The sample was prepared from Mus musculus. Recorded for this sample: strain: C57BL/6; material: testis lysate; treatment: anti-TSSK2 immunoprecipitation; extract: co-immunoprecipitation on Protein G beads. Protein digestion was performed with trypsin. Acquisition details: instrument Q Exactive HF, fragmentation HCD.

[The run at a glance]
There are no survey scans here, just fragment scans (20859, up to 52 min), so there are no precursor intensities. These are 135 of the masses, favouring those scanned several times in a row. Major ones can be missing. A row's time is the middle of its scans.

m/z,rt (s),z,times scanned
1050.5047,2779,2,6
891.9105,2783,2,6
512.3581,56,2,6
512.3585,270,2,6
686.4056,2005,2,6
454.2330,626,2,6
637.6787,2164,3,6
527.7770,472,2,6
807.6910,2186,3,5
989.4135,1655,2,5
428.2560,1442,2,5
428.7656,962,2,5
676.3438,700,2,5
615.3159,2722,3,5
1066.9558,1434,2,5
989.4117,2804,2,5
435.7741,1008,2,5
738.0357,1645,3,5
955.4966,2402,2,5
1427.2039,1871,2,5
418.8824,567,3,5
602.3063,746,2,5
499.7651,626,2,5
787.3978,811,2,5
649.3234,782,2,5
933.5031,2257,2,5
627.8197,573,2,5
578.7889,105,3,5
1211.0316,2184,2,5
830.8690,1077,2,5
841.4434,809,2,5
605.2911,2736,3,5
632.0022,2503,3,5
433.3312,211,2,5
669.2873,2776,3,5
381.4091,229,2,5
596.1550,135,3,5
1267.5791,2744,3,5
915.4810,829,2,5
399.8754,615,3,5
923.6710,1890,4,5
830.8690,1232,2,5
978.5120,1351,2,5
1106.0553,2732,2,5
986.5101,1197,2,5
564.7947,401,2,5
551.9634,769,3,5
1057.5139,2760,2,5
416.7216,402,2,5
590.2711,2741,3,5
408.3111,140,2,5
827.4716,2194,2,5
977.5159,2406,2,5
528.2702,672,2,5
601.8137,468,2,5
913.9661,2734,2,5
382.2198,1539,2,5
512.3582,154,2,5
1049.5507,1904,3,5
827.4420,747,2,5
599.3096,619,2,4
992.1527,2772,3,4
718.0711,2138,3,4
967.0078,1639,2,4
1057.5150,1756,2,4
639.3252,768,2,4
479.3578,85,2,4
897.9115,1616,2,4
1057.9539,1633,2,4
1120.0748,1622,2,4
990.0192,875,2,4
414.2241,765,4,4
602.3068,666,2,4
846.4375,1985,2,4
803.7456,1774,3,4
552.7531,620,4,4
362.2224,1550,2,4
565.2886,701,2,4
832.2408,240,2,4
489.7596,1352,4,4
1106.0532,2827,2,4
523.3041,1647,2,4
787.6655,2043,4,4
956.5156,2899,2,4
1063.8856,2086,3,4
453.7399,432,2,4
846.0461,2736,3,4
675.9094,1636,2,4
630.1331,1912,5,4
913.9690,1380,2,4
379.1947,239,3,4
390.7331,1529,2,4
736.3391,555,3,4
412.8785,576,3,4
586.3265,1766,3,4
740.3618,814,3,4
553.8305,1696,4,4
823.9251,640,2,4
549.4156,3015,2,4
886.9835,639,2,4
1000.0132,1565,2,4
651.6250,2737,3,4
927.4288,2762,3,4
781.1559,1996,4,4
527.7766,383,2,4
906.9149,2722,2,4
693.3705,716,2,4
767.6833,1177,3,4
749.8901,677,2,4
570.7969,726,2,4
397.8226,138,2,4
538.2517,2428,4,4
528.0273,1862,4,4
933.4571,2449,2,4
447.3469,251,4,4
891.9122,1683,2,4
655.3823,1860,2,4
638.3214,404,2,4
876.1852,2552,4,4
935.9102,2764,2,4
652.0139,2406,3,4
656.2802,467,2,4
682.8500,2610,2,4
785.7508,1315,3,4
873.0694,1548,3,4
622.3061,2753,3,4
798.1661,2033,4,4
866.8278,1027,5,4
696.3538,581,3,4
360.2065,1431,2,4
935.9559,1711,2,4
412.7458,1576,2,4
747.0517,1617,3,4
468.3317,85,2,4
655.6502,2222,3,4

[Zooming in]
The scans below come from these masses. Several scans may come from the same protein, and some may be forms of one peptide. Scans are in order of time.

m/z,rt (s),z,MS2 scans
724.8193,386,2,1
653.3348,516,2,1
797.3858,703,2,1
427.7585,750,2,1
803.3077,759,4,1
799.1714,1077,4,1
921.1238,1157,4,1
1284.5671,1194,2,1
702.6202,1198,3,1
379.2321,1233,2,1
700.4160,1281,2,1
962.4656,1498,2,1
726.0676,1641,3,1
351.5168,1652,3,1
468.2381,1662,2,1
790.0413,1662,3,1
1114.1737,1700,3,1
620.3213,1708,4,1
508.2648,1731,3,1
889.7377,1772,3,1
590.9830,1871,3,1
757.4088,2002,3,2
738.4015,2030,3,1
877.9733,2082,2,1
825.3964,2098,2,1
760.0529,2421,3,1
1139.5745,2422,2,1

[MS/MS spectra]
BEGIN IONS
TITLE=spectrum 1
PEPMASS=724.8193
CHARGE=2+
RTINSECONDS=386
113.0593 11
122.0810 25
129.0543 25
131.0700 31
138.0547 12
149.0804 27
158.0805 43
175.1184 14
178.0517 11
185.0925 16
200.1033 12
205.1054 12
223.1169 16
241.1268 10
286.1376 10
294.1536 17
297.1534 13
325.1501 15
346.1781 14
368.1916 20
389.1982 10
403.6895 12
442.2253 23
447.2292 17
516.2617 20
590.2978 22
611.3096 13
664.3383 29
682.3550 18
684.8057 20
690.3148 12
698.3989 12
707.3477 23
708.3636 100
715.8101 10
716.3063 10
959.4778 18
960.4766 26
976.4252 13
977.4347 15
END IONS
Leading candidate: [Acetyl]-AATGGGADDESRSGR [probable, 90%]
Identified fragments:
m/z 175.1184: y(1)
m/z 403.6895: y(7)^2
m/z 185.0925: b(2)
m/z 286.1376: b(3)
m/z 325.1501: b(4)-H2O
m/z 715.8101: prec-H2O^2
m/z 716.3063: prec-NH3^2

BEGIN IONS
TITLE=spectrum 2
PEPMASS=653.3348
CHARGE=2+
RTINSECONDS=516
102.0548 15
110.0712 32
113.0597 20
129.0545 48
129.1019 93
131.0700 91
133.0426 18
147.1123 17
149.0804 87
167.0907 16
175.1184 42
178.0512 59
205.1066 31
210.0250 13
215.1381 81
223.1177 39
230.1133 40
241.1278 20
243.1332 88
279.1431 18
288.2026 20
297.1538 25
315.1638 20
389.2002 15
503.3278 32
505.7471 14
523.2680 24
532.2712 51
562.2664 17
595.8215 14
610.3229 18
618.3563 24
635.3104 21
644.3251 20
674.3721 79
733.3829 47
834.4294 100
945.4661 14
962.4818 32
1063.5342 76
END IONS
Leading candidate: LETQTDDSKLR [secure, 99%]
Identified fragments:
m/z 175.1184: y(1)
m/z 288.2026: y(2)
m/z 503.3278: y(4)
m/z 618.3563: y(5)
m/z 733.3829: y(6)
m/z 834.4294: y(7)
m/z 962.4818: y(8)
m/z 1063.5342: y(9)
m/z 532.2712: y(9)^2
m/z 243.1332: b(2)
m/z 945.4661: y(8)-NH3
m/z 523.2680: y(9)-H2O^2
m/z 215.1381: a(2)
m/z 644.3251: prec-H2O^2
m/z 230.1133: TQ internal
m/z 102.0548: Imm-E

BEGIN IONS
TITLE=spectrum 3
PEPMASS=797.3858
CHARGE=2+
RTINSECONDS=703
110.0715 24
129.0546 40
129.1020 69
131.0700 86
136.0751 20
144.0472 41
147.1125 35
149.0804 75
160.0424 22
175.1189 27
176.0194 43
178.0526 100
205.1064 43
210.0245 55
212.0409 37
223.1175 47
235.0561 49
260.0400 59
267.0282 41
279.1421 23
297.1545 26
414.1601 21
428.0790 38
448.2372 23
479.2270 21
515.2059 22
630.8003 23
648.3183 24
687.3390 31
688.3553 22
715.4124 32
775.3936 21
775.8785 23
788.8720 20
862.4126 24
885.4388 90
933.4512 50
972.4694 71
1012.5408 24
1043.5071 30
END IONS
Leading candidate: [Carbamyl]-GETTTKAVDAETAEK [outside chance, 35%]
Identified fragments:
m/z 147.1125: y(1)
m/z 448.2372: y(4)
m/z 648.3183: y(6)
m/z 862.4126: y(8)
m/z 933.4512: y(9)
m/z 129.1020: y(1)-H2O
m/z 414.1601: b(4)-H2O
m/z 515.2059: b(5)-H2O
m/z 788.8720: prec-NH3^2

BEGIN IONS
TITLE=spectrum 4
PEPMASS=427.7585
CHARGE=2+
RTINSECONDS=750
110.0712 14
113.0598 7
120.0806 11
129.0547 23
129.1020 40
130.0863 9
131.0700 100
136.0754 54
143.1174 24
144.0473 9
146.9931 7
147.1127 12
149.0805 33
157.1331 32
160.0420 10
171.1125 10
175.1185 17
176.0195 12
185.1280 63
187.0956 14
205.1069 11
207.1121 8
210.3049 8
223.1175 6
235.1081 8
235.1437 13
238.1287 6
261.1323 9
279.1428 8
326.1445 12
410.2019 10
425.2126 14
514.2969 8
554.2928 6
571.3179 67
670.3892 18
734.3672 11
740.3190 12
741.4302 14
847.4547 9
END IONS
Leading candidate: IAVPNNVK [secure, 99%]
Identified fragments:
m/z 147.1127: y(1)
m/z 571.3179: y(5)
m/z 670.3892: y(6)
m/z 741.4302: y(7)
m/z 185.1280: b(2)
m/z 129.1020: y(1)-H2O
m/z 130.0863: y(1)-NH3
m/z 554.2928: y(5)-NH3
m/z 157.1331: a(2)
m/z 326.1445: PNN internal
m/z 425.2126: VPNN internal

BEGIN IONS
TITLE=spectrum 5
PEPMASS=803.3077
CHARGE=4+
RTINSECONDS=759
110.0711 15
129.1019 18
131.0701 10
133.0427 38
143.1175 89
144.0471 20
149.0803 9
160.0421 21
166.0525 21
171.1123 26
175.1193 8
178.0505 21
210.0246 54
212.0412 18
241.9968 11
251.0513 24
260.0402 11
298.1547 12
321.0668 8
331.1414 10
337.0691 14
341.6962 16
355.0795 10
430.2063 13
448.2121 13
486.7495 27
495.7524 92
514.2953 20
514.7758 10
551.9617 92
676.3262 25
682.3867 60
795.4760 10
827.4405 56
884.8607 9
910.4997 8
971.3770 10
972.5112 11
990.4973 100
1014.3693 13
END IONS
Leading candidate: AVC[Carbamidomethyl]C[Carbamidomethyl]EDHIHC[Carbamidomethyl]C[Carbamidomethyl]PAGFQC[Carbamidomethyl]HTEKGTC[Carbamidomethyl]EM[Oxidation] [uncertain, 60%]
Identified fragments:
m/z 166.0525: y(1)
m/z 971.3770: y(8)
m/z 884.8607: y(15)^2
m/z 171.1123: b(2)
m/z 331.1414: b(3)
m/z 143.1175: a(2)
m/z 110.0711: Imm-H
m/z 133.0427: Imm-C(cam)

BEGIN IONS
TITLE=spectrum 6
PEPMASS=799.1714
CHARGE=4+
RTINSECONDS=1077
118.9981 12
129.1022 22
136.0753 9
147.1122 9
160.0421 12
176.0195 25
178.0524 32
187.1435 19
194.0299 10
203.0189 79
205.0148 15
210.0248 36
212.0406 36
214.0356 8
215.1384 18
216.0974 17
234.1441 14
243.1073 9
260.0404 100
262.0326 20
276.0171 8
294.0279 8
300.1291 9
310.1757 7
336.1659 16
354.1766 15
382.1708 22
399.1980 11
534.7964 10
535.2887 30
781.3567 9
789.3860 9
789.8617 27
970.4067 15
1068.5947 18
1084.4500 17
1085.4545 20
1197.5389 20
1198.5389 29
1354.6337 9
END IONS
Leading candidate: ITNTSAQITGQRPAPASSATATPVHSIPQYK [uncertain, 60%]
Identified fragments:
m/z 147.1122: y(1)
m/z 310.1757: y(2)
m/z 535.2887: y(4)
m/z 1068.5947: y(9)
m/z 534.7964: y(9)^2
m/z 215.1384: b(2)
m/z 129.1022: y(1)-H2O
m/z 187.1435: a(2)
m/z 136.0753: Imm-Y

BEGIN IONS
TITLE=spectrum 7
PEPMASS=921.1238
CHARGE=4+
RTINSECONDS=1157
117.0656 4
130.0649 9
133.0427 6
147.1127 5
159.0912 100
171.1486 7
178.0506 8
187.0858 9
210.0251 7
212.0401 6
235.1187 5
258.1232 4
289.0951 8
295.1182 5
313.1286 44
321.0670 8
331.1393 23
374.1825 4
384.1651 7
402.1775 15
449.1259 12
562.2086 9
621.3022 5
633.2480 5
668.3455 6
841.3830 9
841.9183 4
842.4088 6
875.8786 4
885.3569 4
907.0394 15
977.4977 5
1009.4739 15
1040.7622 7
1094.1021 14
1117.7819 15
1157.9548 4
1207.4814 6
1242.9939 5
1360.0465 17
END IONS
Leading candidate: GSWAC[Carbamidomethyl]C[Carbamidomethyl]QLPHAVC[Carbamidomethyl]C[Carbamidomethyl]EDRQHC[Carbamidomethyl]C[Carbamidomethyl]PAGYTC[Carbamidomethyl]NVK [probable, 90%]
Identified fragments:
m/z 147.1127: y(1)
m/z 621.3022: y(5)
m/z 841.3830: y(7)
m/z 1009.4739: y(9)
m/z 875.8786: y(14)^2
m/z 1157.9548: y(18)^2
m/z 1207.4814: y(19)^2
m/z 1242.9939: y(20)^2
m/z 1360.0465: y(22)^2
m/z 907.0394: y(22)^3
m/z 1040.7622: y(25)^3
m/z 1094.1021: y(26)^3
m/z 1117.7819: y(27)^3
m/z 331.1393: b(3)
m/z 402.1775: b(4)
m/z 562.2086: b(5)
m/z 313.1286: b(3)-H2O
m/z 384.1651: b(4)-H2O
m/z 117.0656: a(2)
m/z 374.1825: a(4)
m/z 235.1187: PH internal
m/z 258.1232: WA internal
m/z 289.0951: C[Carbamidomethyl]Q internal
m/z 321.0670: C[Carbamidomethyl]C[Carbamidomethyl] internal
m/z 449.1259: C[Carbamidomethyl]C[Carbamidomethyl]Q internal
m/z 133.0427: Imm-C(cam)
m/z 159.0912: Imm-W

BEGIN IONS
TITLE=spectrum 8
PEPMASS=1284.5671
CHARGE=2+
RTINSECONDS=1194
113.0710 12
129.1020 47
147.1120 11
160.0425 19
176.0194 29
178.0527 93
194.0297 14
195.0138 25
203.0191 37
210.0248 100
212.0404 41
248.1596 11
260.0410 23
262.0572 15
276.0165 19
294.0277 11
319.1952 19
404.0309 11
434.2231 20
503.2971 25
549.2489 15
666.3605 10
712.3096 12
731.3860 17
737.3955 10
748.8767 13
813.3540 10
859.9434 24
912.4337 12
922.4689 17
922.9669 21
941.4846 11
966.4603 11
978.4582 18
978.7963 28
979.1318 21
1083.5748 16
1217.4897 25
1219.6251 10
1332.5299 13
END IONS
Leading candidate: VFKQYANDNGVDGEW[Dioxidation]TYDDATK [probable, 85%]
Identified fragments:
m/z 147.1120: y(1)
m/z 248.1596: y(2)
m/z 319.1952: y(3)
m/z 434.2231: y(4)
m/z 549.2489: y(5)
m/z 712.3096: y(6)
m/z 813.3540: y(7)
m/z 1217.4897: y(10)
m/z 1332.5299: y(11)
m/z 503.2971: b(4)
m/z 666.3605: b(5)
m/z 737.3955: b(6)
m/z 966.4603: b(8)
m/z 129.1020: y(1)-H2O

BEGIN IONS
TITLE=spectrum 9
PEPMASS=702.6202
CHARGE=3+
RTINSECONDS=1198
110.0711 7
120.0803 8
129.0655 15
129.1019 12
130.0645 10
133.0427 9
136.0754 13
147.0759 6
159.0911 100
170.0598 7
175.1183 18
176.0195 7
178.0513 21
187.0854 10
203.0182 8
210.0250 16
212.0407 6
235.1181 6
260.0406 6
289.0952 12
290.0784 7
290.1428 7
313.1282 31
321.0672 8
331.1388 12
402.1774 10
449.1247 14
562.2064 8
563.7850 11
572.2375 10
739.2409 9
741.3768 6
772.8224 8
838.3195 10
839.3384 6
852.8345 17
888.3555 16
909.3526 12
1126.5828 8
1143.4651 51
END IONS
Against scan 7, the neutral mass is about 1575.63 Da lighter. Recurring here: scan 7's b(3), b(4) and b(5). Shifted by that mass, divided by the ion's charge: that scan's y(22)^2 to 572.2375 (y(9)^2 here).
Leading candidate: GSWAC[Carbamidomethyl]C[Carbamidomethyl]QLPHAVC[Carbamidomethyl]C[Carbamidomethyl]EDR [secure, 99%]
Identified fragments:
m/z 175.1183: y(1)
m/z 290.1428: y(2)
m/z 739.2409: y(5)
m/z 838.3195: y(6)
m/z 909.3526: y(7)
m/z 1143.4651: y(9)
m/z 572.2375: y(9)^2
m/z 772.8224: y(12)^2
m/z 852.8345: y(13)^2
m/z 888.3555: y(14)^2
m/z 331.1388: b(3)
m/z 402.1774: b(4)
m/z 562.2064: b(5)
m/z 313.1282: b(3)-H2O
m/z 235.1181: PH internal
m/z 289.0952: C[Carbamidomethyl]Q internal
m/z 290.0784: C[Carbamidomethyl]E internal
m/z 321.0672: C[Carbamidomethyl]C[Carbamidomethyl] internal
m/z 449.1247: C[Carbamidomethyl]C[Carbamidomethyl]Q internal
m/z 110.0711: Imm-H
m/z 133.0427: Imm-C(cam)
m/z 159.0911: Imm-W

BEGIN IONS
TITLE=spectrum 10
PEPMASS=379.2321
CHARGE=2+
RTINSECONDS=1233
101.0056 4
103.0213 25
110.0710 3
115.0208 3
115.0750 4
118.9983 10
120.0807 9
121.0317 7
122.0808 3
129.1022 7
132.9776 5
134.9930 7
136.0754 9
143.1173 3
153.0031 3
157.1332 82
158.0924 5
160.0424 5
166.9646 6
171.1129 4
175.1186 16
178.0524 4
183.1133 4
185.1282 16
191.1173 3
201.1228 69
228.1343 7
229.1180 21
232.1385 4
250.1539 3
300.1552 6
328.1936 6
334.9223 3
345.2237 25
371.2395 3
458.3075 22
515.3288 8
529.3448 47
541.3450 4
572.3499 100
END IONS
Leading candidate: DLAIGLR [probable, 90%]
Identified fragments:
m/z 175.1186: y(1)
m/z 345.2237: y(3)
m/z 458.3075: y(4)
m/z 529.3448: y(5)
m/z 229.1180: b(2)
m/z 300.1552: b(3)
m/z 158.0924: y(1)-NH3
m/z 328.1936: y(3)-NH3
m/z 201.1228: a(2)

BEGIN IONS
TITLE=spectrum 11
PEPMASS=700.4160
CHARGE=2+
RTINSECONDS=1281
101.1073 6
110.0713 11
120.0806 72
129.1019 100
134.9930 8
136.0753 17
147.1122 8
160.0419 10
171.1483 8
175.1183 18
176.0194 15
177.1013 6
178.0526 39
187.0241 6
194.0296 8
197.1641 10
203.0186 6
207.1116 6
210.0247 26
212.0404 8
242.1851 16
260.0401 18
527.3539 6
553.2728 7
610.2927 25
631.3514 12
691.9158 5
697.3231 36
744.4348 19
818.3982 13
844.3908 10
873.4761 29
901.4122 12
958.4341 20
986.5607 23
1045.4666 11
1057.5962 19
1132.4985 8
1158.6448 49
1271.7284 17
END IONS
Leading candidate: KLTALEINQITR [secure, 99%]
Identified fragments:
m/z 175.1183: y(1)
m/z 631.3514: y(5)
m/z 744.4348: y(6)
m/z 873.4761: y(7)
m/z 986.5607: y(8)
m/z 1057.5962: y(9)
m/z 1158.6448: y(10)
m/z 1271.7284: y(11)
m/z 242.1851: b(2)
m/z 527.3539: b(5)
m/z 101.1073: a(1)

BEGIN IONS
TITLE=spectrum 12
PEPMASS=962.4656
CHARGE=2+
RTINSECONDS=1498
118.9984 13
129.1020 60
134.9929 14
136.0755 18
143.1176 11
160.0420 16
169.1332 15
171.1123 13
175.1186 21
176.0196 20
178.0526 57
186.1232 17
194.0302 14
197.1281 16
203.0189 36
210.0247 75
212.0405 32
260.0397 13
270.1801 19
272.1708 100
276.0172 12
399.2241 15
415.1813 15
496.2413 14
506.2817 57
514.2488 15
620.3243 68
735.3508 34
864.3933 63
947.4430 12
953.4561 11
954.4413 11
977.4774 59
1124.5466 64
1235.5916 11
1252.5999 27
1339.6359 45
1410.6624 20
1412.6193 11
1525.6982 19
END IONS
Leading candidate: VGIEDASQFIEDNPHPR [secure, 99%]
Identified fragments:
m/z 175.1186: y(1)
m/z 272.1708: y(2)
m/z 506.2817: y(4)
m/z 620.3243: y(5)
m/z 735.3508: y(6)
m/z 864.3933: y(7)
m/z 977.4774: y(8)
m/z 1124.5466: y(9)
m/z 1252.5999: y(10)
m/z 1339.6359: y(11)
m/z 1410.6624: y(12)
m/z 1525.6982: y(13)
m/z 270.1801: b(3)
m/z 399.2241: b(4)
m/z 514.2488: b(5)
m/z 947.4430: b(9)
m/z 496.2413: b(5)-H2O
m/z 129.1020: a(2)
m/z 953.4561: prec-H2O^2
m/z 143.1176: GI-CO internal
m/z 171.1123: GI internal
m/z 415.1813: GIED internal

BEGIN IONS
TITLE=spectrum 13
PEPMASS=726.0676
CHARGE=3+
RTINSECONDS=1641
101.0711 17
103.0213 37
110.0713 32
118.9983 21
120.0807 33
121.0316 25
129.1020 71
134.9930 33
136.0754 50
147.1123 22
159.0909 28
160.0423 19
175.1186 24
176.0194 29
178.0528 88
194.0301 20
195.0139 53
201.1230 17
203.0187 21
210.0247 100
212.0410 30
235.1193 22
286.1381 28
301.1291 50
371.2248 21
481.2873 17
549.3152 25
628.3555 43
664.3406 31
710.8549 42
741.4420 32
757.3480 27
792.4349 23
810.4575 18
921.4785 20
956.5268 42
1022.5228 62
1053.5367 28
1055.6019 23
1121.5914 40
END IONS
Leading candidate: RQPVFISQVVTEKDFLNR [secure, 99%]
Identified fragments:
m/z 175.1186: y(1)
m/z 549.3152: y(4)
m/z 664.3406: y(5)
m/z 792.4349: y(6)
m/z 921.4785: y(7)
m/z 1022.5228: y(8)
m/z 1121.5914: y(9)
m/z 481.2873: b(4)
m/z 628.3555: b(5)
m/z 741.4420: b(6)
m/z 371.2248: b(6)^2
m/z 956.5268: b(8)
m/z 1055.6019: b(9)
m/z 810.4575: b(7)-H2O
m/z 101.0711: Imm-Q
m/z 120.0807: Imm-F

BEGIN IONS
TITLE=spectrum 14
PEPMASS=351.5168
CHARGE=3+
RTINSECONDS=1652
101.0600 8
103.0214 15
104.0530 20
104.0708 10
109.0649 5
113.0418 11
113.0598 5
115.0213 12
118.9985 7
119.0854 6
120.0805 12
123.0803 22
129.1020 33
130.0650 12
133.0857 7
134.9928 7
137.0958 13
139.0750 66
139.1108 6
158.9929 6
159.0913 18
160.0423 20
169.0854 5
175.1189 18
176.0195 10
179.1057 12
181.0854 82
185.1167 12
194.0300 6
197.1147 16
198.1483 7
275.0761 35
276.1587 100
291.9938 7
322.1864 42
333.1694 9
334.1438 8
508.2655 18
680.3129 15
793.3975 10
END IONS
Leading candidate: MKLGDWFR [secure, 99%]
Identified fragments:
m/z 175.1189: y(1)
m/z 322.1864: y(2)
m/z 508.2655: y(3)
m/z 680.3129: y(5)
m/z 793.3975: y(6)
m/z 104.0530: Imm-M
m/z 120.0805: Imm-F
m/z 159.0913: Imm-W

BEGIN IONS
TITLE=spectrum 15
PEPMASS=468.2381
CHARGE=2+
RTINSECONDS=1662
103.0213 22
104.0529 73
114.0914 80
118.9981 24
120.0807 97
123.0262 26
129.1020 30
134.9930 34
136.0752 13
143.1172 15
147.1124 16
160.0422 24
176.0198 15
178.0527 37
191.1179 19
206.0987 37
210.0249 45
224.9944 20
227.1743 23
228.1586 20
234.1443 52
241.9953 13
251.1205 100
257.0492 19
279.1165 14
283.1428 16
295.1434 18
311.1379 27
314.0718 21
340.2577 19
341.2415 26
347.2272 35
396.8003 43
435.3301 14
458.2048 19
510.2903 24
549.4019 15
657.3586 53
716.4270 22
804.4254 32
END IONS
Leading candidate: MFFYLSK [secure, 99%]
Identified fragments:
m/z 147.1124: y(1)
m/z 234.1443: y(2)
m/z 347.2272: y(3)
m/z 510.2903: y(4)
m/z 657.3586: y(5)
m/z 804.4254: y(6)
m/z 279.1165: b(2)
m/z 129.1020: y(1)-H2O
m/z 251.1205: a(2)
m/z 283.1428: FY-CO internal
m/z 295.1434: FF internal
m/z 311.1379: FY internal
m/z 458.2048: FFY internal
m/z 104.0529: Imm-M
m/z 120.0807: Imm-F
m/z 136.0752: Imm-Y

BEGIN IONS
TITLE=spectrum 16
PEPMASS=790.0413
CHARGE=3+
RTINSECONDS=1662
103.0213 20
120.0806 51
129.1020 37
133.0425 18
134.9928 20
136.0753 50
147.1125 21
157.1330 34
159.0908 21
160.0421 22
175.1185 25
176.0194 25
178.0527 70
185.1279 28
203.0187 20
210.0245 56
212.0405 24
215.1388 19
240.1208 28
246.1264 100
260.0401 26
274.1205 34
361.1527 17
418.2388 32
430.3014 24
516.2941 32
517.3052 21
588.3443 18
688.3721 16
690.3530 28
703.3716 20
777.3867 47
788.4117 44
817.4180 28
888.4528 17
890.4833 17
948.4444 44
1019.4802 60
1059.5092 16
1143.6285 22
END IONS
Leading candidate: C[Carbamidomethyl]ISWNKDQGFIAC[Carbamidomethyl]GGEDGLLK [probable, 90%]
Identified fragments:
m/z 147.1125: y(1)
m/z 430.3014: y(4)
m/z 788.4117: y(8)
m/z 948.4444: y(9)
m/z 1019.4802: y(10)
m/z 274.1205: b(2)
m/z 361.1527: b(3)
m/z 129.1020: y(1)-H2O
m/z 133.0425: a(1)
m/z 246.1264: a(2)
m/z 120.0806: Imm-F
m/z 159.0908: Imm-W
Likely co-fragmented peptide: LTEAVVTDYLNSGNANDAVSGVR, 3+, precursor 789.06. Ions: y(1) 175.1185, b(2) 215.1388, y(4) 418.2388, y(5) 517.3052, y(6) 588.3443, y(7) 703.3716, y(8) 817.4180, y(9) 888.4528, y(11) 1059.5092

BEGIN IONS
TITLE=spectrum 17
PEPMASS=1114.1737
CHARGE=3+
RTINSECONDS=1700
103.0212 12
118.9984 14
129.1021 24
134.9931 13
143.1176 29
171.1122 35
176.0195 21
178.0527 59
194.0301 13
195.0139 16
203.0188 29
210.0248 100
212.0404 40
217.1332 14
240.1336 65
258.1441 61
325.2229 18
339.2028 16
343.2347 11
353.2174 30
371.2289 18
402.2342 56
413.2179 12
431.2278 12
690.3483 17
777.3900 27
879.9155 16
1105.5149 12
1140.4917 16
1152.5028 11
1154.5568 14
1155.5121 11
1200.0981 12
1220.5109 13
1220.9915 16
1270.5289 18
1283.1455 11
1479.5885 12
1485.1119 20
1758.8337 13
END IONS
Leading candidate: AVSLPFSVVC[Carbamidomethyl]PDAKTQC[Carbamidomethyl]PDDSTC[Carbamidomethyl]C[Carbamidomethyl]ELPTGK via the M+1 peak [probable, 90%]
Identified fragments:
m/z 402.2342: y(4)
m/z 1152.5028: y(10)
m/z 1479.5885: y(13)
m/z 1140.4917: y(20)^2
m/z 1220.5109: y(21)^2
m/z 171.1122: b(2)
m/z 258.1441: b(3)
m/z 371.2289: b(4)
m/z 129.1021: y(1)-H2O
m/z 240.1336: b(3)-H2O
m/z 353.2174: b(4)-H2O
m/z 143.1176: a(2)
m/z 343.2347: a(4)
m/z 431.2278: PFSV internal

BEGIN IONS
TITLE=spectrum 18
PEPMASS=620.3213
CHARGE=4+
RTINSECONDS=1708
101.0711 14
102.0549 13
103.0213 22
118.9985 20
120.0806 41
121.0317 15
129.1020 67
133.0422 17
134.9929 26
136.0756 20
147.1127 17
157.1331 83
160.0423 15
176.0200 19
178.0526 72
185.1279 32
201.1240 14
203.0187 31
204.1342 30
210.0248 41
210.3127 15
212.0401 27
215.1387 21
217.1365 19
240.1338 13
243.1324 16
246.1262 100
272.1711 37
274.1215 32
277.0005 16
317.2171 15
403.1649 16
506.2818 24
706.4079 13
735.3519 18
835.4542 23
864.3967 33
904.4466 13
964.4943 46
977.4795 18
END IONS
Relative to scan 12, the neutral mass is about 554.34 Da heavier. The peaks in common include that scan's y(2), y(4), y(6), y(7) and y(8).
Leading candidate: ALIEKVGIEDASQFIEDNPHPR [probable, 90%]
Identified fragments:
m/z 272.1711: y(2)
m/z 506.2818: y(4)
m/z 735.3519: y(6)
m/z 864.3967: y(7)
m/z 977.4795: y(8)
m/z 185.1279: b(2)
m/z 157.1331: a(2)
m/z 101.0711: Imm-Q
m/z 102.0549: Imm-E
m/z 120.0806: Imm-F
Likely co-fragmented peptide: C[Carbamidomethyl]LEEFELLGK, 2+, precursor 619.31. Ions: y(1) 147.1127, y(2) 204.1342, b(2) 274.1215, y(3) 317.2171, b(3) 403.1649, y(6) 706.4079, y(7) 835.4542, y(8) 964.4943

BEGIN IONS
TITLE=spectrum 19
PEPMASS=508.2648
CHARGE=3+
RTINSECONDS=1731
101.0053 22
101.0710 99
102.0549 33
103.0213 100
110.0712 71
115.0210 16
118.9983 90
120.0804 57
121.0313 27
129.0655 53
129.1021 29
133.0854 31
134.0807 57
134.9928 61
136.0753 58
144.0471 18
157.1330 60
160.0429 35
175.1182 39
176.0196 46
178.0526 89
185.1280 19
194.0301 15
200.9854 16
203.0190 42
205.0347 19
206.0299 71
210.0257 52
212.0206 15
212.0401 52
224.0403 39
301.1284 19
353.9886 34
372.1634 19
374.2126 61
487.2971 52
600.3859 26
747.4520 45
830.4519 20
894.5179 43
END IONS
Leading candidate: GAEAYHFFILAQR [secure, 99%]
Identified fragments:
m/z 175.1182: y(1)
m/z 374.2126: y(3)
m/z 487.2971: y(4)
m/z 600.3859: y(5)
m/z 747.4520: y(6)
m/z 894.5179: y(7)
m/z 129.0655: b(2)
m/z 101.0710: a(2)
m/z 372.1634: AYH internal
m/z 102.0549: Imm-E
m/z 110.0712: Imm-H
m/z 120.0804: Imm-F
m/z 136.0753: Imm-Y

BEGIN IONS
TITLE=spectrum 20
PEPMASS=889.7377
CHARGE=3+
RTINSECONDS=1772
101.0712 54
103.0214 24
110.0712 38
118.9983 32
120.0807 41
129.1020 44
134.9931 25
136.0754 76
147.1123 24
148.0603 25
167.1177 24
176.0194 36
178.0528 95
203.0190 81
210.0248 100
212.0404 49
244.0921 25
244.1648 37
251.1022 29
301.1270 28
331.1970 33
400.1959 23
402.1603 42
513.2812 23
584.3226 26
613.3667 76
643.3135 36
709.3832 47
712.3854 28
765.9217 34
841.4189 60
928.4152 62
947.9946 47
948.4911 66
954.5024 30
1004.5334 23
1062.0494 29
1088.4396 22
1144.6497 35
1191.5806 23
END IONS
Leading candidate: HYVLAQEISNYNFC[Carbamidomethyl]PLC[Carbamidomethyl]HSSVE [probable, 90%]
Identified fragments:
m/z 148.0603: y(1)
m/z 928.4152: y(8)
m/z 1088.4396: y(9)
m/z 301.1270: b(2)
m/z 400.1959: b(3)
m/z 513.2812: b(4)
m/z 584.3226: b(5)
m/z 712.3854: b(6)
m/z 841.4189: b(7)
m/z 954.5024: b(8)
m/z 101.0712: Imm-Q
m/z 110.0712: Imm-H
m/z 120.0807: Imm-F
m/z 136.0754: Imm-Y

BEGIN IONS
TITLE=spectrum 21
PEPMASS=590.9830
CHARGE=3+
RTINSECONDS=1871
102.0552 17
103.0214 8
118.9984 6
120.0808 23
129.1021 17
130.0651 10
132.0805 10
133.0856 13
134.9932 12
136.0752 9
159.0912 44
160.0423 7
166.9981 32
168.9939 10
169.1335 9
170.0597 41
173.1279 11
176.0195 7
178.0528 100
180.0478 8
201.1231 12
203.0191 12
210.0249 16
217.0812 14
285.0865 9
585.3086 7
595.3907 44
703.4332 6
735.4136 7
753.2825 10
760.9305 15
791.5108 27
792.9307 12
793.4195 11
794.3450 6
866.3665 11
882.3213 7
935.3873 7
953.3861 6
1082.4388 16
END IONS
Leading candidate: WDM[Oxidation]FLRDPVPRPLL [probable, 90%]
Identified fragments:
m/z 595.3907: y(5)
m/z 791.5108: y(7)
m/z 735.4136: y(12)^2
m/z 792.9307: y(13)^2
m/z 760.9305: y(13)-CH4SO^2
m/z 585.3086: prec-NH3^3
m/z 120.0808: Imm-F
m/z 159.0912: Imm-W

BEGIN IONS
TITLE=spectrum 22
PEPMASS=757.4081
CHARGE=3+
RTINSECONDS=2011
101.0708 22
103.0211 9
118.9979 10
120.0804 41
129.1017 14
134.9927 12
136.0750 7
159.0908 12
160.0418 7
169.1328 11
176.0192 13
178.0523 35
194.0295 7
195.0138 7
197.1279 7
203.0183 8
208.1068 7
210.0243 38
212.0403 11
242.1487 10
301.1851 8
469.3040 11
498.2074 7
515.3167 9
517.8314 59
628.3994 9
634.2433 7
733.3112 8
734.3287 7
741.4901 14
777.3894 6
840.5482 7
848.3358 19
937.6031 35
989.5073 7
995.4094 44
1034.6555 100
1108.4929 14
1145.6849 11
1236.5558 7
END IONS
Leading candidate: TC[Carbamidomethyl]EKDVDFIQPPVLLTLGPK [secure, 99%]
Identified fragments:
m/z 301.1851: y(3)
m/z 515.3167: y(5)
m/z 628.3994: y(6)
m/z 741.4901: y(7)
m/z 840.5482: y(8)
m/z 937.6031: y(9)
m/z 469.3040: y(9)^2
m/z 1034.6555: y(10)
m/z 517.8314: y(10)^2
m/z 634.2433: b(5)
m/z 733.3112: b(6)
m/z 848.3358: b(7)
m/z 995.4094: b(8)
m/z 498.2074: b(8)^2
m/z 1108.4929: b(9)
m/z 1236.5558: b(10)
m/z 129.1017: y(1)-H2O
m/z 1145.6849: y(11)-NH3
m/z 169.1328: PV-CO internal
m/z 197.1279: PV internal
m/z 242.1487: IQ internal
m/z 101.0708: Imm-Q
m/z 120.0804: Imm-F

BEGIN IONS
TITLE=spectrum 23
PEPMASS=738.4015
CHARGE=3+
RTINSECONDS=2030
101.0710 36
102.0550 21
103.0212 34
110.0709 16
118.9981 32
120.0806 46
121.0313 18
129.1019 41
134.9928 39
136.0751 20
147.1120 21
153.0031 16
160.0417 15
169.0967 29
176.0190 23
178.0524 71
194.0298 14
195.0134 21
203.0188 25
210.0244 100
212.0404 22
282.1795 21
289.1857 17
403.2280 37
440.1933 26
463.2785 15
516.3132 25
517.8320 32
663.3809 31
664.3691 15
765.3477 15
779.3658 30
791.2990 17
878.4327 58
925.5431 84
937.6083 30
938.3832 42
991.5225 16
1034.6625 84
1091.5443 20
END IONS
Against scan 22, the neutral mass is about 57.02 Da lighter. Recurring here: scan 22's y(9), y(10) and y(10)^2. Moved by the same mass: scan 22's b(8) to 938.3832.
Leading candidate: TCEKDVDFIQPPVLLTLGPK [uncertain, 55%]
Identified fragments:
m/z 147.1120: y(1)
m/z 937.6083: y(9)
m/z 1034.6625: y(10)
m/z 517.8320: y(10)^2
m/z 938.3832: b(8)
m/z 129.1019: y(1)-H2O
m/z 101.0710: Imm-Q
m/z 102.0550: Imm-E
m/z 120.0806: Imm-F

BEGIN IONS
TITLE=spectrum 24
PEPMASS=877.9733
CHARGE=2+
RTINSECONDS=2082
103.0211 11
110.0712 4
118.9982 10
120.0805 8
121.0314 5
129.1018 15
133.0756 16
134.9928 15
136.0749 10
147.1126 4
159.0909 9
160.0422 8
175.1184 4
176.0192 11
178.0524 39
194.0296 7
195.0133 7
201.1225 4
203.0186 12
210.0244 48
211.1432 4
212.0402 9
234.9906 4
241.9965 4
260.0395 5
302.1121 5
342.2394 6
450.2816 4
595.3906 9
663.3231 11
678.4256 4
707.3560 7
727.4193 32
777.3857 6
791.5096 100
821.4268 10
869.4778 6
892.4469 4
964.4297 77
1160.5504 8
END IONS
Against scan 21, the neutral mass is about 16.00 Da lighter. Shared peaks include scan 21's y(5) and y(7). Moved by the same mass, divided by the ion's charge: that scan's y(12)^2 to 727.4193.
Leading candidate: WDMFLRDPVPRPLL [probable, 90%]
Identified fragments:
m/z 342.2394: y(3)
m/z 595.3906: y(5)
m/z 791.5096: y(7)
m/z 727.4193: y(12)^2
m/z 302.1121: b(2)
m/z 964.4297: b(7)
m/z 1160.5504: b(9)
m/z 707.3560: b(11)^2
m/z 211.1432: PL internal
m/z 450.2816: PVPR internal
m/z 120.0805: Imm-F
m/z 159.0909: Imm-W

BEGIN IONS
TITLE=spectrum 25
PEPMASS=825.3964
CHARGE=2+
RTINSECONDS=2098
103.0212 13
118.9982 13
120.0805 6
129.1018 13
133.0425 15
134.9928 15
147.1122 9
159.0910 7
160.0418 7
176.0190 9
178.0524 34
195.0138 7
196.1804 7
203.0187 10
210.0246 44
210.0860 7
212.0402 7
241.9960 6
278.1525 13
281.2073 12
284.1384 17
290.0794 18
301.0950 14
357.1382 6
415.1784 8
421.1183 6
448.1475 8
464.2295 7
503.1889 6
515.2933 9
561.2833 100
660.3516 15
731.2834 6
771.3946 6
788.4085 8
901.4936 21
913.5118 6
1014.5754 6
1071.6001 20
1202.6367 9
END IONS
Leading candidate: GTC[Carbamidomethyl]EMGILQVPWMK [secure, 99%]
Identified fragments:
m/z 147.1122: y(1)
m/z 278.1525: y(2)
m/z 464.2295: y(3)
m/z 561.2833: y(4)
m/z 660.3516: y(5)
m/z 788.4085: y(6)
m/z 901.4936: y(7)
m/z 1014.5754: y(8)
m/z 1071.6001: y(9)
m/z 1202.6367: y(10)
m/z 448.1475: b(4)
m/z 129.1018: y(1)-H2O
m/z 301.0950: b(3)-H2O
m/z 731.2834: b(7)-H2O
m/z 284.1384: PW internal
m/z 290.0794: C[Carbamidomethyl]E internal
m/z 415.1784: PWM internal
m/z 421.1183: C[Carbamidomethyl]EM internal
m/z 133.0425: Imm-C(cam)
m/z 159.0910: Imm-W

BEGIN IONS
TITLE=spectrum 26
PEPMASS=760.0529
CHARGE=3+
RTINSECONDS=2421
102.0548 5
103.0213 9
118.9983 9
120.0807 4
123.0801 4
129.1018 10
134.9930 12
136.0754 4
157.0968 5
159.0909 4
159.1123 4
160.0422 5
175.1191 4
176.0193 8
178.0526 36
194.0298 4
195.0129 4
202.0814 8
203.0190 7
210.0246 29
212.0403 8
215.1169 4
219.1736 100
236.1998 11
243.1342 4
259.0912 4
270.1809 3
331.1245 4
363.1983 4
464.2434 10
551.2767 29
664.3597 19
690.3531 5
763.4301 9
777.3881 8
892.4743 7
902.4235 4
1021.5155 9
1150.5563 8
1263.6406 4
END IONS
Leading candidate: NSEATSALAGLLEEEVLSTTSR [secure, 99%]
Identified fragments:
m/z 175.1191: y(1)
m/z 363.1983: y(3)
m/z 464.2434: y(4)
m/z 551.2767: y(5)
m/z 664.3597: y(6)
m/z 763.4301: y(7)
m/z 892.4743: y(8)
m/z 1021.5155: y(9)
m/z 1150.5563: y(10)
m/z 1263.6406: y(11)
m/z 202.0814: b(2)
m/z 331.1245: b(3)
m/z 902.4235: b(10)
m/z 102.0548: Imm-E

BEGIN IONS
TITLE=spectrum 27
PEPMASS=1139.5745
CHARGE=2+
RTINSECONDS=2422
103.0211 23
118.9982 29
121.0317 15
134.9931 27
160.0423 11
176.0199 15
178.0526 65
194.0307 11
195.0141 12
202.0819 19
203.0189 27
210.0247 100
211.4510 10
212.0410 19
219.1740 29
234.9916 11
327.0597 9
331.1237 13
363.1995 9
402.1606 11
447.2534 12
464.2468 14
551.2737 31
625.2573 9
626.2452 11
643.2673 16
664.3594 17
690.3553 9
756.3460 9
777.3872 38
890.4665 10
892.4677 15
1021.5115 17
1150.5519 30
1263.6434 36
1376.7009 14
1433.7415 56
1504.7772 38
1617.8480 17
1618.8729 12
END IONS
The same neutral mass as scan 26, in a different charge state and at about the same time. Recurring here: scan 26's y(3), y(4), y(5), y(6), y(8), y(9), y(10) and y(11).
Leading candidate: NSEATSALAGLLEEEVLSTTSR [secure, 99%]
Identified fragments:
m/z 363.1995: y(3)
m/z 464.2468: y(4)
m/z 551.2737: y(5)
m/z 664.3594: y(6)
m/z 892.4677: y(8)
m/z 1021.5115: y(9)
m/z 1150.5519: y(10)
m/z 1263.6434: y(11)
m/z 1433.7415: y(13)
m/z 1504.7772: y(14)
m/z 1617.8480: y(15)
m/z 202.0819: b(2)
m/z 331.1237: b(3)
m/z 402.1606: b(4)
m/z 643.2673: b(7)-H2O
m/z 756.3460: b(8)-H2O

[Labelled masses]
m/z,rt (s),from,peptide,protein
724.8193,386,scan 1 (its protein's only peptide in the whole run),[Acetyl]-AATGGGADDESRSGR,Ankrd54 (rests on one peptide)
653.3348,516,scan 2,LETQTDDSKLR,Wdr35
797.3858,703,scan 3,[Carbamyl]-GETTTKAVDAETAEK (only a guess),"spg of Streptococcus sp., a contaminant, if the peptide is right"
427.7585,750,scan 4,IAVPNNVK,Wdr35
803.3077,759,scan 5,AVC[Carbamidomethyl]C[Carbamidomethyl]EDHIHC[Carbamidomethyl]C[Carbamidomethyl]PAGFQC[Carbamidomethyl]HTEKGTC[Carbamidomethyl]EM[Oxidation] (uncertain),"Grn, if the peptide is right"
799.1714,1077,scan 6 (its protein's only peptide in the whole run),ITNTSAQITGQRPAPASSATATPVHSIPQYK (uncertain),"Pabpc2, if the peptide is right (rests on one peptide)"
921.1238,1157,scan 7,GSWAC[Carbamidomethyl]C[Carbamidomethyl]QLPHAVC[Carbamidomethyl]C[Carbamidomethyl]EDRQHC[Carbamidomethyl]C[Carbamidomethyl]PAGYTC[Carbamidomethyl]NVK,Grn
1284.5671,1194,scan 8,VFKQYANDNGVDGEW[Dioxidation]TYDDATK,"spg of Streptococcus sp., a contaminant"
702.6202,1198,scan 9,GSWAC[Carbamidomethyl]C[Carbamidomethyl]QLPHAVC[Carbamidomethyl]C[Carbamidomethyl]EDR,Grn
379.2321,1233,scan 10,DLAIGLR,Wdr35
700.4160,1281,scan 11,KLTALEINQITR,Wdr35
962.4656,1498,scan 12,VGIEDASQFIEDNPHPR,Wdr35
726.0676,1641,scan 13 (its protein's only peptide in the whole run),RQPVFISQVVTEKDFLNR,Sec31a (rests on one peptide)
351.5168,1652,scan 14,MKLGDWFR,Wdr35
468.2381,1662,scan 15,MFFYLSK,Wdr35
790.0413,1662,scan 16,C[Carbamidomethyl]ISWNKDQGFIAC[Carbamidomethyl]GGEDGLLK,Wdr35
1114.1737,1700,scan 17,AVSLPFSVVC[Carbamidomethyl]PDAKTQC[Carbamidomethyl]PDDSTC[Carbamidomethyl]C[Carbamidomethyl]ELPTGK via the M+1 peak,Grn
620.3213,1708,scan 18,ALIEKVGIEDASQFIEDNPHPR,Wdr35
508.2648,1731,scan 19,GAEAYHFFILAQR,Wdr35
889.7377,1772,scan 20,HYVLAQEISNYNFC[Carbamidomethyl]PLC[Carbamidomethyl]HSSVE,Wdr35
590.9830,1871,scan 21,WDM[Oxidation]FLRDPVPRPLL,Grn
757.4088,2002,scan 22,TC[Carbamidomethyl]EKDVDFIQPPVLLTLGPK,Grn
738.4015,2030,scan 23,TCEKDVDFIQPPVLLTLGPK (uncertain),"Grn, if the peptide is right"
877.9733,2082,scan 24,WDMFLRDPVPRPLL,Grn
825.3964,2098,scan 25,GTC[Carbamidomethyl]EMGILQVPWMK,Grn
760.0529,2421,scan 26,NSEATSALAGLLEEEVLSTTSR,Wdr35
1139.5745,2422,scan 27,NSEATSALAGLLEEEVLSTTSR,Wdr35

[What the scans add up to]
- Scans 2, 4, 10, 11, 12, 14, 15, 16, 18, 19, 20, 26 and 27: 12 peptides of WD repeat-containing protein 35 (Wdr35, Q8BND3). These scans cover residues 1-7, 9-16, 19-39, 43-53, 459-470, 676-697, 768-782, 997-1018, 1026-1038 and 1160-1181 of its 1181 residues.
- Scans 7, 9, 17, 21, 22, 24 and 25: 6 peptides of Progranulin (Grn, P28798). These scans cover residues 198-227, 331-344, 460-489, 492-511 and 576-589 of its 589 residues. Scans 5 and 23 may belong here too.